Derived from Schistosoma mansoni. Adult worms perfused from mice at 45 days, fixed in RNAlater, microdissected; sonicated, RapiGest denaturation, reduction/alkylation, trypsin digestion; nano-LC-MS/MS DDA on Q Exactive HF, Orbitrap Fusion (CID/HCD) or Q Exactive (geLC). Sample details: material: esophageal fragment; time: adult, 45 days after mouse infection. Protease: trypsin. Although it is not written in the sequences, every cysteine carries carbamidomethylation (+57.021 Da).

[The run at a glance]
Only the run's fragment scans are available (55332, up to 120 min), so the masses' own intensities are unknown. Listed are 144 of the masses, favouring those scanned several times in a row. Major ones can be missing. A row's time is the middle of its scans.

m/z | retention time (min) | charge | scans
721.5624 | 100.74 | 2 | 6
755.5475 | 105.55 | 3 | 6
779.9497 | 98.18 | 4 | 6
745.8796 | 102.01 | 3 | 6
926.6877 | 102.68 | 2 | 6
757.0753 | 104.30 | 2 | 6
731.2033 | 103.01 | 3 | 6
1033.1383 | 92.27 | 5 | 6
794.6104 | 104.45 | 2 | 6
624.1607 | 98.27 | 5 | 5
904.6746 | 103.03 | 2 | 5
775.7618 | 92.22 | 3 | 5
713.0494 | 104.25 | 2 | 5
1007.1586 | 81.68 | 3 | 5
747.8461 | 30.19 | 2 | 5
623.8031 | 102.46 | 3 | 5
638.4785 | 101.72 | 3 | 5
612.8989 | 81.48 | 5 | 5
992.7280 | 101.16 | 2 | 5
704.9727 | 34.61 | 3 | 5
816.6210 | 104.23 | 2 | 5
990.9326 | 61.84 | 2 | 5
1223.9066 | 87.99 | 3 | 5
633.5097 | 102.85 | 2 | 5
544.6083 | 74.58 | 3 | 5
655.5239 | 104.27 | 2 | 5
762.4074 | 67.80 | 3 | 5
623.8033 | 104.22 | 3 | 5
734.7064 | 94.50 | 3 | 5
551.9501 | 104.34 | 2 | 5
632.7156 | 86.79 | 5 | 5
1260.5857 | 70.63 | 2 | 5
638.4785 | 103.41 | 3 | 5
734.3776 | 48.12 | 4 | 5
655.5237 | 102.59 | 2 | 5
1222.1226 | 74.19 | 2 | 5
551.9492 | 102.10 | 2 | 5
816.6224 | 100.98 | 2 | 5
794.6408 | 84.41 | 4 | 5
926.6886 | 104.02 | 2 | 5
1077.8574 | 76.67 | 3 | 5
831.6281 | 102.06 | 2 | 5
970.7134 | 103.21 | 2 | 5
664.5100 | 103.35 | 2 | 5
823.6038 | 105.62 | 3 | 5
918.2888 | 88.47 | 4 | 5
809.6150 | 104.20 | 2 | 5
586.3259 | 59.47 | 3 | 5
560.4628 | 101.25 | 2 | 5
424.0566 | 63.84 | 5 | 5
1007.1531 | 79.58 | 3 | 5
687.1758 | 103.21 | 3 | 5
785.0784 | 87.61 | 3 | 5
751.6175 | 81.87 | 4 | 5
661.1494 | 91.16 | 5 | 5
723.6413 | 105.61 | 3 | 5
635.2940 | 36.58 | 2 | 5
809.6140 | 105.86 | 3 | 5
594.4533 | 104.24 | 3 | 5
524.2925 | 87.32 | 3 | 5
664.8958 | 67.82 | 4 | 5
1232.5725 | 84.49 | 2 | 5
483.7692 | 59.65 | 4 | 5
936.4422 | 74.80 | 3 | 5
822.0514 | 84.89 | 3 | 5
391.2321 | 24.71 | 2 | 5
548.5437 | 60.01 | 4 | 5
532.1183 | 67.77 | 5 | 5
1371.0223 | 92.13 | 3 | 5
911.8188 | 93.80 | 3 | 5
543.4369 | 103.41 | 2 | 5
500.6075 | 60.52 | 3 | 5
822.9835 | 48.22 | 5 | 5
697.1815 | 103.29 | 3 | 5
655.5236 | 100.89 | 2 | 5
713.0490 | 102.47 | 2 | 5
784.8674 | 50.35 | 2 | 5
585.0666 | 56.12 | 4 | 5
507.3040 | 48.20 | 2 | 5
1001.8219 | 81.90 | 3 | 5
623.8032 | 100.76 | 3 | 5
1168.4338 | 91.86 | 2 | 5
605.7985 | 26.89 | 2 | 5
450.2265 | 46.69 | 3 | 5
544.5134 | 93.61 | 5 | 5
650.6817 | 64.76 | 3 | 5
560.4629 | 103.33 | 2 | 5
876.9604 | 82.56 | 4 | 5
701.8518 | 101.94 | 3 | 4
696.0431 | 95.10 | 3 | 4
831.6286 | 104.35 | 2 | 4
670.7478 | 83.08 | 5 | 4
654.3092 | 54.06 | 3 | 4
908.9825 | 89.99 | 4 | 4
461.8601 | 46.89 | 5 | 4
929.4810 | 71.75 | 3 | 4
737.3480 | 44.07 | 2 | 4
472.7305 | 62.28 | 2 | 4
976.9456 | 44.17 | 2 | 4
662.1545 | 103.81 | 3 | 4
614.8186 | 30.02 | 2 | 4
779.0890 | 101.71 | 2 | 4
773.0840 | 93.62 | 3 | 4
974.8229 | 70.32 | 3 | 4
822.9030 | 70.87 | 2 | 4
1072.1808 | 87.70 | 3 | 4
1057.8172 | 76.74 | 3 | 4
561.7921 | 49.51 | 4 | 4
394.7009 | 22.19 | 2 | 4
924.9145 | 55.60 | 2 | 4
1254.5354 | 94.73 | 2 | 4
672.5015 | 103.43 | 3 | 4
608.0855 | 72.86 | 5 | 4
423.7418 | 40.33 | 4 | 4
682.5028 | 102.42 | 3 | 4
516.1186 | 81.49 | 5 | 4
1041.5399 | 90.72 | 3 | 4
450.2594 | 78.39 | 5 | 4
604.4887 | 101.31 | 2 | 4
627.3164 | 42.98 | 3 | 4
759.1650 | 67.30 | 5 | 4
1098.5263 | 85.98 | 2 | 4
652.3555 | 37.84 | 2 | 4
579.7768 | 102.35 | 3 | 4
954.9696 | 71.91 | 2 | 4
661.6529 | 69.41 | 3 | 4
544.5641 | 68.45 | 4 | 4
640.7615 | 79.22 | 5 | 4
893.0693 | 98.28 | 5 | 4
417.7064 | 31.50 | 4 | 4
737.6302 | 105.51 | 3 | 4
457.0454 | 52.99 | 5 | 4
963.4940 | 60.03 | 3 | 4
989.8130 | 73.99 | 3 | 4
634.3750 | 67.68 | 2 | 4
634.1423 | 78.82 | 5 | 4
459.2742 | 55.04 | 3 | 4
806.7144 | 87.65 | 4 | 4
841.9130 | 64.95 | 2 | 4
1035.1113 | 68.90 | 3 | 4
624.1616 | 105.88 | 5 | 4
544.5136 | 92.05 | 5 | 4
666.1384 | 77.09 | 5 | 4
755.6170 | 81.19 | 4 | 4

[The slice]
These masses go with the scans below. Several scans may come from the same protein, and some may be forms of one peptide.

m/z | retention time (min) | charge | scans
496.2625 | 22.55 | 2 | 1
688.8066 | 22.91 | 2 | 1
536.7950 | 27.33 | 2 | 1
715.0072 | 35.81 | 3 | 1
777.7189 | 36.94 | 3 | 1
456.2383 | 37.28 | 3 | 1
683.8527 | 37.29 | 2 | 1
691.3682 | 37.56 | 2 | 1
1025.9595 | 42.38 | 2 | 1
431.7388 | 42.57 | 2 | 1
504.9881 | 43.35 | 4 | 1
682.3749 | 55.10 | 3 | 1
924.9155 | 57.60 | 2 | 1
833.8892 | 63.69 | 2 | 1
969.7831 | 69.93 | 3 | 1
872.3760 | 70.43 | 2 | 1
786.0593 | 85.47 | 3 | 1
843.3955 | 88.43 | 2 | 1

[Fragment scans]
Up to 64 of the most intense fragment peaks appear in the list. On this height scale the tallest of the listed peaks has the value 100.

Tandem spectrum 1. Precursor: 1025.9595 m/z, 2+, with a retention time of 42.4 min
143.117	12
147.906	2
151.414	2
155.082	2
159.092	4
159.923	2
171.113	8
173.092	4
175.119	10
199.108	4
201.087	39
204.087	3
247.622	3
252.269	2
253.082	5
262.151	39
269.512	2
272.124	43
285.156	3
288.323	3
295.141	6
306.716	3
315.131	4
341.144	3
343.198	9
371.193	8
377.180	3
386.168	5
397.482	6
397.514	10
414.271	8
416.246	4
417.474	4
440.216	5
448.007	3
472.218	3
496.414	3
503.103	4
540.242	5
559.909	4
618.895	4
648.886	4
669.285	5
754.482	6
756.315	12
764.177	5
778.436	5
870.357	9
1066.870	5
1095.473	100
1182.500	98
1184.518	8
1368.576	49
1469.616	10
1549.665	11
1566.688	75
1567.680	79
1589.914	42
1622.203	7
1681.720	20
Call: AEAVNPTWSPQNSEYDSR, probability 99%
Source protein: Ig-like domain-containing protein (A0A3Q0KRS0)
Fragment annotation: 1095.473: y(9)+; 1182.500: y(10)+; 1567.680: y(13)+ isotope; 1566.688: y(13)+; 1368.576: y(11)+; 272.124: b(3)+; 262.151: y(2)+; 201.087: b(2)+; 756.315: y(6)+; 143.117: internal-AV-CO; 1549.665: y(13)-NH3+; 1469.616: y(12)+; 175.119: y(1)+; 343.198: a(4)+; 870.357: y(7)+; 371.193: b(4)+; 171.113: internal-AV; 540.242: y(4)+; 669.285: y(5)+; 173.092: a(2)+; 159.092: immonium W; 199.108: internal-PT; 285.156: internal-AVN; 472.218: internal-PTWS; 377.180: y(3)+

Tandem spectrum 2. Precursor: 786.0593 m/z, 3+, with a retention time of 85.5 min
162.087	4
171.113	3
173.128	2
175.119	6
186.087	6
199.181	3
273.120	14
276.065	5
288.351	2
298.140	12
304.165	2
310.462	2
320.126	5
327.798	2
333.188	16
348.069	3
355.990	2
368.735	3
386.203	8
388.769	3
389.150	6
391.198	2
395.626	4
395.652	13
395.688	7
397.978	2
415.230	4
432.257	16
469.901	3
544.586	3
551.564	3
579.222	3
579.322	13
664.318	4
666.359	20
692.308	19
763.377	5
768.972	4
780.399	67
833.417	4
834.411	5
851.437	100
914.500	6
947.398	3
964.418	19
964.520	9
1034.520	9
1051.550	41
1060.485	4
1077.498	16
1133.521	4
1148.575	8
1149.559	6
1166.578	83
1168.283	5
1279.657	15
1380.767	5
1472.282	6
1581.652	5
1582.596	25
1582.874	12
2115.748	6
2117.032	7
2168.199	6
Call: LCDFGVSGQLIDSLANSFVGTR, probability 99%
Source protein: mitogen-activated protein kinase kinase (A0A3Q0KDI9)
Fragment annotation: 851.437: y(8)+; 1166.578: y(11)+; 780.399: y(7)+; 1051.550: y(10)+; 666.359: y(6)+; 692.308: b(6)+; 964.418: b(9)+; 1077.498: b(10)+; 333.188: y(3)+; 432.257: y(4)+; 1279.657: y(12)+; 273.120: internal-SGQ; 579.322: y(5)+; 964.520: y(9)+; 1034.520: y(10)-NH3+; 1148.575: y(11)-H2O+; 386.203: internal-SGQL; 389.150: b(3)+; 1149.559: y(11)-NH3+; 186.087: internal-GQ; 175.119: y(1)+; 763.377: y(7)-NH3+; 320.126: internal-DFG; 276.065: internal-CD; 834.411: y(8)-NH3+; 1060.485: b(10)-NH3+; 415.230: y(4)-NH3+; 947.398: b(9)-NH3+; 304.165: internal-FGV; 391.198: internal-FGVS

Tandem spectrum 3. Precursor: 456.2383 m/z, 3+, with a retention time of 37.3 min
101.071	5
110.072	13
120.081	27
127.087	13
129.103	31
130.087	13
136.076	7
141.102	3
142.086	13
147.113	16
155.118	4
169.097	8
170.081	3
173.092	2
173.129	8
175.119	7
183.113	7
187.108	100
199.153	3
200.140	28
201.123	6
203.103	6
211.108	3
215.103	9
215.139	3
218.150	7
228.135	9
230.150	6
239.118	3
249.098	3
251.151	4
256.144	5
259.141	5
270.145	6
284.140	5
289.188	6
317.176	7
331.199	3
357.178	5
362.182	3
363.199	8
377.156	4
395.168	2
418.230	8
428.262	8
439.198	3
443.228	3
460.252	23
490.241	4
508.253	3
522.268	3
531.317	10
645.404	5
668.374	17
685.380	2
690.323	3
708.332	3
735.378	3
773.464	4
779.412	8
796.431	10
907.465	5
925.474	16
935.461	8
Call: DVNLEQHLEAAK, probability 99%
Source protein: mitogen-activated protein kinase kinase (A0A3Q0KDI9)
Fragment annotation: 187.108: a(2)+; 129.103: y(1)-H2O+; 200.140: y(2)-H2O+; 668.374: y(6)+; 147.113: y(1)+; 925.474: y(8)+; 110.072: immonium H; 130.087: y(1)-NH3+; 796.431: y(7)+; 531.317: y(5)+; 228.135: internal-NL; 215.103: b(2)+; 418.230: y(4)+; 779.412: y(7)-NH3+; 218.150: y(2)+; 289.188: y(3)+; 201.123: y(2)-NH3+; 907.465: y(8)-H2O+; 101.071: immonium Q; 357.178: internal-NLE; 251.151: internal-HL; 377.156: internal-EQH-H2O; 508.253: internal-LEQH; 395.168: internal-EQH

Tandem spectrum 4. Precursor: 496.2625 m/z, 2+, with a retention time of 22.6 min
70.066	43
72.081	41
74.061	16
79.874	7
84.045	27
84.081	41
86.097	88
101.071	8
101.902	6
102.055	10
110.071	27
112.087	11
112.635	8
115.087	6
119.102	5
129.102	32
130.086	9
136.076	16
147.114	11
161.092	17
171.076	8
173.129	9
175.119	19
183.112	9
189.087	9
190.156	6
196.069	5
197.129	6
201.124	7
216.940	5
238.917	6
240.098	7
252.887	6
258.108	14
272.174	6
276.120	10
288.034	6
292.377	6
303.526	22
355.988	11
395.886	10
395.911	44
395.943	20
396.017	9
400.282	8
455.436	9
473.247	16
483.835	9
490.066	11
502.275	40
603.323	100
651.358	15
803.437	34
Call: TSSLTGVNGR, probability 99%
Source protein: Ig-like domain-containing protein (A0A3Q0KRS0)
Fragment annotation: 603.323: y(6)+; 86.097: immonium L/I; 72.081: immonium V; 502.275: y(5)+; 803.437: y(8)+; 175.119: y(1)+; 161.092: a(2)+; 74.061: a(1)+; 258.108: b(3)-H2O+; 112.087: immonium R-NH3; 276.120: b(3)+; 183.112: internal-SL-H2O; 189.087: b(2)+; 173.129: internal-SL-CO; 171.076: b(2)-H2O+; 201.124: internal-SL

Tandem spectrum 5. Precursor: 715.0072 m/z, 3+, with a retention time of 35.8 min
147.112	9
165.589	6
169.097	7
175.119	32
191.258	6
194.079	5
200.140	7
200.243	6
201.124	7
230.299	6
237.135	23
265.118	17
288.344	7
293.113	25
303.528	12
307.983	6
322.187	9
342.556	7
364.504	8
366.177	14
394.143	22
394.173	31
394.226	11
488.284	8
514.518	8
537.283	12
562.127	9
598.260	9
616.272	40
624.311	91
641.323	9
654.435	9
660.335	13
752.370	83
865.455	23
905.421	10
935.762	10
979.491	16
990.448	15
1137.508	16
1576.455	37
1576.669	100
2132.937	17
Call: VHESYVTSSSSNLQSNTFR, probability 99%
Source protein: UBR-type domain-containing protein (A0A3Q0KRH6)
Fragment annotation: 624.311: y(5)+; 752.370: y(6)+; 616.272: b(5)+; 175.119: y(1)+; 237.135: b(2)+; 865.455: y(7)+; 979.491: y(8)+; 990.448: b(9)+; 366.177: b(3)+; 537.283: y(4)+; 322.187: y(2)+; 598.260: b(5)-H2O+; 201.124: internal-VT

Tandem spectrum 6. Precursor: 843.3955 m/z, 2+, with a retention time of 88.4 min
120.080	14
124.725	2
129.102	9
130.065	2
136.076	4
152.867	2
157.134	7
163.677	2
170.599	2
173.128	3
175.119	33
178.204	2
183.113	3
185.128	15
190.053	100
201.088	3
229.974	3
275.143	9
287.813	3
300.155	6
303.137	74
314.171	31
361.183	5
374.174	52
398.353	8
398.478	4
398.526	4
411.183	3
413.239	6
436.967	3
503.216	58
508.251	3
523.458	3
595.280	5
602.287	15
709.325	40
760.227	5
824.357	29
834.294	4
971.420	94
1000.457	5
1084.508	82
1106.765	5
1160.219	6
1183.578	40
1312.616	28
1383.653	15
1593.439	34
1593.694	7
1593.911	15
Call: [+42.0106]-M[+15.9949]IAEVLFDNSFADR, probability 99%
Source protein: Protein odr-4 homolog (A0A3Q0KF91)
Fragment annotation: 190.053: b(1)+; 971.420: y(8)+; 1084.508: y(9)+; 303.137: b(2)+; 503.216: b(4)+; 374.174: b(3)+; 709.325: y(6)+; 1183.578: y(10)+; 175.119: y(1)+; 314.171: internal-IAE; 824.357: y(7)+; 1312.616: y(11)+; 602.287: b(5)+; 1383.653: y(12)+; 185.128: internal-IA; 120.080: immonium F; 275.143: a(2)+; 157.134: internal-IA-CO; 300.155: internal-AEV; 413.239: internal-IAEV; 595.280: y(5)+; 361.183: y(3)+; 508.251: y(4)+; 201.088: internal-AE

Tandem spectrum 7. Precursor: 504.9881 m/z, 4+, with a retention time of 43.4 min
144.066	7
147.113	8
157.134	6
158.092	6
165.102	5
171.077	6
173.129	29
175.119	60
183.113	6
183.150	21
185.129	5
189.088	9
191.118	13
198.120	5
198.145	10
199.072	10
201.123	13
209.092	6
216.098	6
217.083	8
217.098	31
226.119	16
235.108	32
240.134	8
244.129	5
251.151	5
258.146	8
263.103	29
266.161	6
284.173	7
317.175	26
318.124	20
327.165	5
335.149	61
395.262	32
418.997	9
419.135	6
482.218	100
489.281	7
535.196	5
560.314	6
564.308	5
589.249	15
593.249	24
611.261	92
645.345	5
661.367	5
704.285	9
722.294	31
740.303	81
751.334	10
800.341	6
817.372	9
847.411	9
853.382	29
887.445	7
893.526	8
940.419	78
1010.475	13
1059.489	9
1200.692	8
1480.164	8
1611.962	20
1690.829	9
Call: FDTDKDNKISIEEFCR, probability 99%
Source protein: Tegument antigen (A12, P14202)
Fragment annotation: 482.218: y(3)+; 611.261: y(4)+; 740.303: y(5)+; 940.419: y(7)+; 335.149: y(2)+; 175.119: y(1)+; 235.108: a(2)+; 722.294: b(6)+; 853.382: y(6)+; 263.103: b(2)+; 173.129: internal-IS-CO; 593.249: y(4)-H2O+; 318.124: y(2)-NH3+; 201.123: internal-IS; 199.072: internal-DT-H2O; 704.285: b(6)-H2O+; 189.088: internal-DT-CO; 217.083: internal-DT; 183.113: internal-IS-H2O; 158.092: y(1)-NH3+; 244.129: internal-DK

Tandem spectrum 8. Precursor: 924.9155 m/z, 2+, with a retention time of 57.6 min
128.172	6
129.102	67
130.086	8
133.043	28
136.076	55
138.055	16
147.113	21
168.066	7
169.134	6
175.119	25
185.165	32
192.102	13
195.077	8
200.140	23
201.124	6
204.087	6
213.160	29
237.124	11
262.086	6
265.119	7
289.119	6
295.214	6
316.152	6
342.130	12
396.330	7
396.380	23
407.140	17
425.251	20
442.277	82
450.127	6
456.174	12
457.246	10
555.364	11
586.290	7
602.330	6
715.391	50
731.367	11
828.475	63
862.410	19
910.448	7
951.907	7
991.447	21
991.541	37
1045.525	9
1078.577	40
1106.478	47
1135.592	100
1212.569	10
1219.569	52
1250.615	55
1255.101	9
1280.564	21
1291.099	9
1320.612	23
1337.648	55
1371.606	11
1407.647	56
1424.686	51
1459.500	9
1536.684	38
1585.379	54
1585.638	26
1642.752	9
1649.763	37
Call: YTCSSDGSYICLPGLR, probability 99%
Source protein: Delta-like protein (A0A3Q0KLB5)
Fragment annotation: 1135.592: y(10)+; 442.277: y(4)+; 828.475: y(7)+; 1407.647: y(13)-NH3+; 1337.648: y(12)+; 1250.615: y(11)+; 136.076: immonium Y; 1424.686: y(13)+; 715.391: y(6)+; 1078.577: y(9)+; 991.541: y(8)+; 133.043: immonium C(cam); 175.119: y(1)+; 1320.612: y(12)-NH3+; 425.251: y(4)-NH3+; 407.140: b(3)-H2O+; 555.364: y(5)+; 237.124: a(2)+; 265.119: b(2)+; 262.086: internal-TC; 450.127: internal-CSSD
Probable second peptide in the scan: AKLESTLDEMEENLAR (2+), giving 200.140: b(2)+; 602.330: y(5)+; 731.367: y(6)+; 862.410: y(7)+; 991.447: y(8)+; 1106.478: y(9)+; 1219.569: y(10)+; 1536.684: y(13)+; 1649.763: y(14)+

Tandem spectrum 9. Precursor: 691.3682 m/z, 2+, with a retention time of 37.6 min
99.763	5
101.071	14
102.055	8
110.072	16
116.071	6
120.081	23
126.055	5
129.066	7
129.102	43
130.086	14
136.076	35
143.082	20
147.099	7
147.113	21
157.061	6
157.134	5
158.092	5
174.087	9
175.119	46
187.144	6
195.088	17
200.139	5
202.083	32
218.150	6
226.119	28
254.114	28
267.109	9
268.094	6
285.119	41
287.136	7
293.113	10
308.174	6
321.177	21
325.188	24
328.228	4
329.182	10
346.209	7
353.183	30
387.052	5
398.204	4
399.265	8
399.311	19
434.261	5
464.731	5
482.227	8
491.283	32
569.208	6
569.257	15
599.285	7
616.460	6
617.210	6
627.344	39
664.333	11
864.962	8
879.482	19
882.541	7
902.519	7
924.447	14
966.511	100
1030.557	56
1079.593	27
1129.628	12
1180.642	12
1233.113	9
Call: NSTLSSTSIGLSSK, probability 90%
Source protein: UBR-type domain-containing protein (A0A3Q0KRH6)
Fragment annotation: 966.511: y(10)+; 129.102: y(1)-H2O+; 285.119: b(3)-H2O+; 491.283: y(5)+; 202.083: b(2)+; 1079.593: y(11)+; 147.113: y(1)+; 321.177: y(3)+; 879.482: y(9)+; 130.086: y(1)-NH3+; 1180.642: y(12)+; 174.087: a(2)+; 434.261: y(4)+; 398.204: b(4)-H2O+

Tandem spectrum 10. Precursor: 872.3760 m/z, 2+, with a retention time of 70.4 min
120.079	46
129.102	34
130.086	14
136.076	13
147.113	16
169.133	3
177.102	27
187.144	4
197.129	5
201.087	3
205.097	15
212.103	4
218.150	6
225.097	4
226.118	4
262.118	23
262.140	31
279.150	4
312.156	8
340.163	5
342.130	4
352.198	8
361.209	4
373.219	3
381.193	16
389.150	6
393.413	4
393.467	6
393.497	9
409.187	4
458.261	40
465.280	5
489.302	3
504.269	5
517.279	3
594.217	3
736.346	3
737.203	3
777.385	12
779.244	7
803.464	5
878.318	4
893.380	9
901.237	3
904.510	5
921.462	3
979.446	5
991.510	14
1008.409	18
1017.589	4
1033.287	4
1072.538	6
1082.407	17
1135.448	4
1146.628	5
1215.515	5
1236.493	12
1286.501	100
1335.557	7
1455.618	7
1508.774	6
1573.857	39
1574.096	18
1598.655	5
Call: no peptide assigned
A peptide near this m/z would explain some peaks: TLHIIDTGIGM[+15.9949]TEAELTSNLGTIAK (3+), giving 147.113: y(1)+; 218.150: y(2)+; 352.198: b(3)+; 465.280: b(4)+; 489.302: y(5)+; 803.464: y(8)+; 904.510: y(9)+; 1017.589: y(10)+

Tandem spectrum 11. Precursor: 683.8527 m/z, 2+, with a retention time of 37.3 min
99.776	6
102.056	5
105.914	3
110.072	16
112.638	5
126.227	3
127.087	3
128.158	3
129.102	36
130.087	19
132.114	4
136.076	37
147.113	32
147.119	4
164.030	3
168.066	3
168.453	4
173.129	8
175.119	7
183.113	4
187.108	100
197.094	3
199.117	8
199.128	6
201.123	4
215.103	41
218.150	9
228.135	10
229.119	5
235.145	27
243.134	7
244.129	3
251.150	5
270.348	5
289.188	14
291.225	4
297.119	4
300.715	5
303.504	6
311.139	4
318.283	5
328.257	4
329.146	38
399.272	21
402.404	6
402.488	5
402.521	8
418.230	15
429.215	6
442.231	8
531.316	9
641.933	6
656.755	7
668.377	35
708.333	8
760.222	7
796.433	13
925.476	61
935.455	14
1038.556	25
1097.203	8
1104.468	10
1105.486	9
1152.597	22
Same neutral mass as scan 3, at another charge and at about the same time. The peaks in common include that scan's y(1)+, y(2)+, y(3)+, y(4)+, y(5)+, y(6)+, y(7)+ and y(8)+.
Call: DVNLEQHLEAAK, probability 99%
Source protein: mitogen-activated protein kinase kinase (A0A3Q0KDI9)
Fragment annotation: 187.108: a(2)+; 925.476: y(8)+; 215.103: b(2)+; 329.146: b(3)+; 129.102: y(1)-H2O+; 668.377: y(6)+; 147.113: y(1)+; 1038.556: y(9)+; 1152.597: y(10)+; 130.087: y(1)-NH3+; 110.072: immonium H; 418.230: y(4)+; 289.188: y(3)+; 796.433: y(7)+; 228.135: internal-NL; 218.150: y(2)+; 531.316: y(5)+; 442.231: b(4)+; 243.134: internal-LE; 251.150: internal-HL; 102.056: immonium E; 201.123: y(2)-NH3+; 311.139: b(3)-H2O+; 197.094: b(2)-H2O+

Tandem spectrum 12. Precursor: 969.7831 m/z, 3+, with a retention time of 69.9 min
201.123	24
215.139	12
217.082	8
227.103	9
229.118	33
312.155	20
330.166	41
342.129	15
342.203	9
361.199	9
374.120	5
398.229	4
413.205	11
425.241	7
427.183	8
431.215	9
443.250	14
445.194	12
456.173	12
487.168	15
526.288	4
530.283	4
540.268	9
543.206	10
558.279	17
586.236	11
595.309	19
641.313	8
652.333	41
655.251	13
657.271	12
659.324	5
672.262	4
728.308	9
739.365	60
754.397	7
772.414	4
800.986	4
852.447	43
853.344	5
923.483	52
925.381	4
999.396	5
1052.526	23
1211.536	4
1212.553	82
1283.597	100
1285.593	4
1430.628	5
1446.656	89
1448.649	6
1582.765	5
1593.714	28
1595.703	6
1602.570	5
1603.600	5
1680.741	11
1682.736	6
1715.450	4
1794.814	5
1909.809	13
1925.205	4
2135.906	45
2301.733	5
Call: LDITDLTPEDNSFYACEALSGPHWR, probability 95%; LDITDTLPEDNSFYACEALSGPHWR, probability 5%
Source protein: Ig-like domain-containing protein (A0A3Q0KRS0)
Fragment annotation, assuming the first: 1283.597: y(11)+; 1446.656: y(12)+; 1212.553: y(10)+; 739.365: y(6)+; 923.483: y(8)+; 2135.906: y(18)+; 852.447: y(7)+; 652.333: y(5)+; 330.166: internal-DIT; 229.118: b(2)+; 1593.714: y(13)+; 201.123: a(2)+; 1052.526: y(9)+; 312.155: internal-DIT-H2O; 595.309: y(4)+; 558.279: b(5)+; 342.129: internal-PED; 443.250: b(4)+; 1909.809: y(16)+; 445.194: internal-DITD; 456.173: internal-PEDN; 215.139: internal-IT; 1680.741: y(14)+; 543.206: internal-PEDNS; 361.199: y(2)+; 342.203: b(3)+; 540.268: b(5)-H2O+; 431.215: internal-TDLT; 227.103: internal-PE; 217.082: internal-TD; 754.397: b(7)-H2O+; 425.241: b(4)-H2O+; 1794.814: y(15)+; 530.283: a(5)+; 772.414: b(7)+

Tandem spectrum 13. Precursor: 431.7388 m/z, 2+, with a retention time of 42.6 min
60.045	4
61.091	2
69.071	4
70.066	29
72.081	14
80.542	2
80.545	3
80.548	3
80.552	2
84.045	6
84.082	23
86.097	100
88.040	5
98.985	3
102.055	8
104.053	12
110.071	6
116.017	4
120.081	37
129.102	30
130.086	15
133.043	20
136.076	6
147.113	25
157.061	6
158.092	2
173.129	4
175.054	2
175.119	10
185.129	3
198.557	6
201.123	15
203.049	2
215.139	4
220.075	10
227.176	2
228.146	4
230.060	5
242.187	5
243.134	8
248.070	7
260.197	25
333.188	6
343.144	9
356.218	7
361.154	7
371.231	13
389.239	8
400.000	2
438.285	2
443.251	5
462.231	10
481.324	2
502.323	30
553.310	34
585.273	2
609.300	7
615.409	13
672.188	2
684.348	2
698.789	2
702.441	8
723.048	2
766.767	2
Call: CSILELK, probability 99%
Source protein: Venom allergen-like protein 12 (Q1WIQ4)
Fragment annotation: 86.097: immonium L/I; 129.102: y(1)-H2O+; 502.323: y(4)+; 260.197: y(2)+; 147.113: y(1)+; 84.082: immonium K-NH3; 133.043: a(1)+; 201.123: internal-SI; 130.086: y(1)-NH3+; 615.409: y(5)+; 371.231: y(3)-H2O+; 220.075: a(2)+; 343.144: b(3)-H2O+; 702.441: y(6)+; 243.134: internal-LE; 389.239: y(3)+; 102.055: immonium E; 248.070: b(2)+; 361.154: b(3)+; 356.218: internal-ILE; 84.045: immonium E-H2O; 443.251: internal-SILE; 242.187: y(2)-H2O+; 230.060: b(2)-H2O+; 215.139: internal-LE-CO; 60.045: immonium S; 173.129: internal-SI-CO; 227.176: internal-IL; 585.273: b(5)-H2O+
Probable second peptide in the scan: RAPIDMFEGTR (3+), giving 175.119: y(1)+; 228.146: b(2)+; 333.188: y(3)+; 438.285: b(4)+; 462.231: y(4)+; 553.310: b(5)+; 609.300: y(5)+; 684.348: b(6)+

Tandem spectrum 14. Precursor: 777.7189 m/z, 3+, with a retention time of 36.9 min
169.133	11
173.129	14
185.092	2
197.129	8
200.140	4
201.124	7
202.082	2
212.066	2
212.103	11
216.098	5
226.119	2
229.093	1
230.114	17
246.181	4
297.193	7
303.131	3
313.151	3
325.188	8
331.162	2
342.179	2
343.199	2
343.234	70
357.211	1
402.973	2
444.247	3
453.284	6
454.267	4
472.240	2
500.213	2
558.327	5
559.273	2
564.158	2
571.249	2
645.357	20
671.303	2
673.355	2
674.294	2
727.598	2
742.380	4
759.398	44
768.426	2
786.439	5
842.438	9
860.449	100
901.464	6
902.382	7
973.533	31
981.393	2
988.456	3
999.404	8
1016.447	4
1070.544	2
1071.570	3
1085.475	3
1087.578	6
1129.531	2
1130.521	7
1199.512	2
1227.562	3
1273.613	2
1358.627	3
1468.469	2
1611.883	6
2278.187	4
Call: AASLSDKLDDNNNLTNSSQPVK, probability 99%
Source protein: mitogen-activated protein kinase kinase (A0A3Q0KDI9)
Fragment annotation: 860.449: y(8)+; 343.234: y(3)+; 759.398: y(7)+; 973.533: y(9)+; 645.357: y(6)+; 230.114: b(3)+; 173.129: internal-SL-CO; 169.133: internal-PV-CO; 212.103: b(3)-H2O+; 842.438: y(8)-H2O+; 197.129: internal-PV; 325.188: b(4)-H2O+; 201.124: internal-SL; 1087.578: y(10)+; 901.464: b(9)+; 453.284: y(4)-H2O+; 786.439: b(8)+; 558.327: y(5)+; 216.098: internal-TN; 454.267: y(4)-NH3+; 246.181: y(2)+; 742.380: y(7)-NH3+; 303.131: internal-TNS; 1358.627: b(13)+; 1227.562: b(12)-NH3+; 444.247: internal-LSDK; 313.151: internal-SQP; 768.426: b(8)-H2O+; 343.199: b(4)+; 1070.544: y(10)-NH3+; 673.355: b(7)+; 671.303: b(13)-NH3++; 331.162: internal-SDK; 202.082: internal-NS; 226.119: internal-QP; 342.179: internal-NNL; 472.240: internal-DKLD; 229.093: internal-NN; 357.211: internal-DKL

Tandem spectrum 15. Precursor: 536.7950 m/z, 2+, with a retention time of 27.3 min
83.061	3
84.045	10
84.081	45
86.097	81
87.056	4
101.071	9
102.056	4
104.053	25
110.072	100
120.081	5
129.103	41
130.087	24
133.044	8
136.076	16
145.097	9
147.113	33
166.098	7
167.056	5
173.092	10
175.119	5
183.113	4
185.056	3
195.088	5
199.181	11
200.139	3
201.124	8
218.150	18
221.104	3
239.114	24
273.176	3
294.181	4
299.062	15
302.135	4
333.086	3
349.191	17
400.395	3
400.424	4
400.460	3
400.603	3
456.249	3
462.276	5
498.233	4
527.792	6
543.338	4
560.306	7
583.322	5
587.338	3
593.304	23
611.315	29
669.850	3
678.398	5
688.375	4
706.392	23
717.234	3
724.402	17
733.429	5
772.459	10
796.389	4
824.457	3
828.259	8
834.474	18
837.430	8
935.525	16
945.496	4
Call: HTTTGLIMAK, probability 98%
Source protein: mitogen-activated protein kinase kinase (A0A3Q0KDI9)
Fragment annotation: 110.072: immonium H; 86.097: immonium L/I; 84.081: immonium K-NH3; 129.103: y(1)-H2O+; 147.113: y(1)+; 611.315: b(6)+; 104.053: immonium M; 130.087: y(1)-NH3+; 239.114: b(2)+; 706.392: b(7)-H2O+; 593.304: b(6)-H2O+; 834.474: y(8)+; 218.150: y(2)+; 349.191: y(3)+; 724.402: b(7)+; 935.525: y(9)+; 201.124: y(2)-NH3+; 837.430: b(8)-H2O+; 527.792: prec-H2O++; 583.322: a(6)+; 462.276: y(4)+; 733.429: y(7)+; 498.233: b(5)+; 221.104: b(2)-H2O+; 200.139: y(2)-H2O+

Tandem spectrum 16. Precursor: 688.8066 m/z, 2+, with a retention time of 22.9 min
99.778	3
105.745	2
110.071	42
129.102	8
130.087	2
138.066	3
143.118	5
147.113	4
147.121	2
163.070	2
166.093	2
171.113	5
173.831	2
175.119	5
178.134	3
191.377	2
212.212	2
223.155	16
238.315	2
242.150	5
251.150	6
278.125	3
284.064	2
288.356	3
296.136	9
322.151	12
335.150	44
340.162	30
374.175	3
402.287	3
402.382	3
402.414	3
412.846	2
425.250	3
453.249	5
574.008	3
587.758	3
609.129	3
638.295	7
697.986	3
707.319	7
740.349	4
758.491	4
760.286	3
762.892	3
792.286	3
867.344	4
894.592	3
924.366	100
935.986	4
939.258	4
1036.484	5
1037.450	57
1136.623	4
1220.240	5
Call: TTHIGCGVTDCR, probability 99%
Source protein: Venom allergen-like protein 12 (Q1WIQ4)
Fragment annotation: 924.366: y(8)+; 1037.450: y(9)+; 335.150: y(2)+; 110.071: immonium H; 340.162: b(3)+; 223.155: internal-HI-CO; 322.151: b(3)-H2O+; 707.319: y(6)+; 251.150: internal-HI; 143.118: internal-IG-CO; 175.119: y(1)+; 171.113: internal-IG; 453.249: b(4)+; 867.344: y(7)+; 587.758: y(10)++; 425.250: a(4)+

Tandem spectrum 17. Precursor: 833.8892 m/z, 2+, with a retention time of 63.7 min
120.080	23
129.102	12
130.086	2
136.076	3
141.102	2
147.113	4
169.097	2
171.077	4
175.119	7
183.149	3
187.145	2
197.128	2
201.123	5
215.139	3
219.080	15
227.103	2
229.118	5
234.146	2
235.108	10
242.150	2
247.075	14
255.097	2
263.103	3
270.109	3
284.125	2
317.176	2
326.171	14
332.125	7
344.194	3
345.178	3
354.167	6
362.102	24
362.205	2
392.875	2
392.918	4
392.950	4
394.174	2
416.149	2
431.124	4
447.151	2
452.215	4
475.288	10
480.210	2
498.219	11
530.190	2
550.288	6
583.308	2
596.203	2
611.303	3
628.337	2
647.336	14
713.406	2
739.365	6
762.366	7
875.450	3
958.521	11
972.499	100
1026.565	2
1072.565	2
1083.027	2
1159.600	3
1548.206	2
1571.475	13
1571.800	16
Call: DMDFSVPLDGDIQSK, probability 99%
Source protein: Protein odr-4 homolog (A0A3Q0KF91)
Fragment annotation: 972.499: y(9)+; 362.102: b(3)+; 120.080: immonium F; 219.080: a(2)+; 647.336: y(6)+; 326.171: internal-PLD; 247.075: b(2)+; 129.102: y(1)-H2O+; 498.219: internal-PLDGD; 235.108: internal-FS; 475.288: y(4)+; 762.366: y(7)+; 201.123: internal-LD-CO; 229.118: internal-LD; 147.113: y(1)+; 875.450: y(8)+; 611.303: internal-PLDGDI; 263.103: internal-DF; 344.194: y(3)-H2O+; 345.178: y(3)-NH3+; 130.086: y(1)-NH3+; 242.150: internal-IQ; 234.146: y(2)+; 596.203: b(5)+; 362.205: y(3)+; 197.128: internal-VP

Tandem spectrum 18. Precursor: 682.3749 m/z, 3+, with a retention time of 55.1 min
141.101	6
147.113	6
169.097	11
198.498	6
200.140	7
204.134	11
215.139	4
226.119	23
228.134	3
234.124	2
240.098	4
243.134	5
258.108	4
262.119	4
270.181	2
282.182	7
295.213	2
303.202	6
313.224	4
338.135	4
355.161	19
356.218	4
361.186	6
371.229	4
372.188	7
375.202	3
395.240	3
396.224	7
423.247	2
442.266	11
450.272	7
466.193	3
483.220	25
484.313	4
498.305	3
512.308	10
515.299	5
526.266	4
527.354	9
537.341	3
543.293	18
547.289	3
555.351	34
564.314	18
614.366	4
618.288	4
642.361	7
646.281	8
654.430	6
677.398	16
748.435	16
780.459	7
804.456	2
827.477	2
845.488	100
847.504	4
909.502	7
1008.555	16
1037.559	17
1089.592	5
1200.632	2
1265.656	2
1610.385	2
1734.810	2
Call: AKIEIPQEQYPAINFVGK, probability 99%
Source protein: Gap associated protein-related (G4VQQ6)
Fragment annotation: 845.488: y(8)+; 555.351: b(5)+; 483.220: internal-PQEQ; 226.119: internal-PQ; 355.161: internal-PQE; 543.293: internal-PAINF; 564.314: y(5)+; 1037.559: b(9)+; 677.398: y(6)+; 748.435: y(7)+; 1008.555: y(9)+; 442.266: b(4)+; 169.097: internal-PA; 204.134: y(2)+; 527.354: a(5)+; 646.281: internal-PQEQY; 450.272: y(4)+; 909.502: b(8)+; 642.361: internal-PAINFV; 200.140: b(2)+; 780.459: b(7)+; 396.224: internal-PAIN; 282.182: internal-PAI; 361.186: internal-NFV; 303.202: y(3)+; 141.101: internal-PA-CO; 147.113: y(1)+; 243.134: internal-IE; 484.313: internal-KIEI; 262.119: internal-NF; 258.108: internal-QE; 356.218: internal-IEI; 313.224: b(3)+; 371.229: internal-KIE; 240.098: internal-QE-H2O; 215.139: internal-IE-CO; 547.289: y(5)-NH3+; 537.341: b(5)-H2O+; 228.134: internal-IN; 375.202: internal-INF; 234.124: internal-NF-CO; 295.213: b(3)-H2O+; 1200.632: b(10)+; 423.247: y(8)++; 1265.656: y(11)+

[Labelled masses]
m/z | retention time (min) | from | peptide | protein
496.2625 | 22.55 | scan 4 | TSSLTGVNGR | Ig-like domain-containing protein (A0A3Q0KRS0)
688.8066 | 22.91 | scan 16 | TTHIGCGVTDCR | Venom allergen-like protein 12 (Q1WIQ4)
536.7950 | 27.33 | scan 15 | HTTTGLIMAK | mitogen-activated protein kinase kinase (A0A3Q0KDI9)
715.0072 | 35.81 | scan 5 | VHESYVTSSSSNLQSNTFR | UBR-type domain-containing protein (A0A3Q0KRH6)
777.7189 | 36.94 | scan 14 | AASLSDKLDDNNNLTNSSQPVK | mitogen-activated protein kinase kinase (A0A3Q0KDI9)
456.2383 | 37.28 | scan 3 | DVNLEQHLEAAK | mitogen-activated protein kinase kinase (A0A3Q0KDI9)
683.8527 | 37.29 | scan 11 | DVNLEQHLEAAK | mitogen-activated protein kinase kinase (A0A3Q0KDI9)
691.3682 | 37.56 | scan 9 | NSTLSSTSIGLSSK | UBR-type domain-containing protein (A0A3Q0KRH6)
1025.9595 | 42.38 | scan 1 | AEAVNPTWSPQNSEYDSR | Ig-like domain-containing protein (A0A3Q0KRS0)
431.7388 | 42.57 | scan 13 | CSILELK | Venom allergen-like protein 12 (Q1WIQ4)
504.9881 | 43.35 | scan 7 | FDTDKDNKISIEEFCR | A12
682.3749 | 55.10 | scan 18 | AKIEIPQEQYPAINFVGK | Gap associated protein-related (G4VQQ6)
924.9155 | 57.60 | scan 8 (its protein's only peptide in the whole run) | YTCSSDGSYICLPGLR | Delta-like protein (A0A3Q0KLB5) (rests on one peptide)
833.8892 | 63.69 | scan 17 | DMDFSVPLDGDIQSK | Protein odr-4 homolog (A0A3Q0KF91)
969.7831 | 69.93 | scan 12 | LDITDLTPEDNSFYACEALSGPHWR | Ig-like domain-containing protein (A0A3Q0KRS0)
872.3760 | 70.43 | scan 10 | unlabelled | -
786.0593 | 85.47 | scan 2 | LCDFGVSGQLIDSLANSFVGTR | mitogen-activated protein kinase kinase (A0A3Q0KDI9)
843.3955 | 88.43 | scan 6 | [+42.0106]-M[+15.9949]IAEVLFDNSFADR | Protein odr-4 homolog (A0A3Q0KF91)

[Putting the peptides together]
- Scans 1, 4 and 12: 3 peptides of Ig-like domain-containing protein (A0A3Q0KRS0). These scans cover residues 307-324, 751-775 and 1132-1141 of its 1191 residues.
- Scans 2, 3, 11, 14 and 15: 4 peptides of mitogen-activated protein kinase kinase (A0A3Q0KDI9). These scans cover residues 64-85, 210-219, 329-350 and 404-415 of its 545 residues.
- Scans 5 and 9: 2 peptides of UBR-type domain-containing protein (A0A3Q0KRH6). These scans cover residues 3945-3958 and 5208-5226 of its 8950 residues.
- Scans 6 and 17: 2 peptides of Protein odr-4 homolog (A0A3Q0KF91). These scans cover residues 1-14 and 232-246 of its 556 residues.
- Scans 13 and 16: 2 peptides of Venom allergen-like protein 12 (Q1WIQ4). These scans cover residues 138-149 and 183-189 of its 204 residues.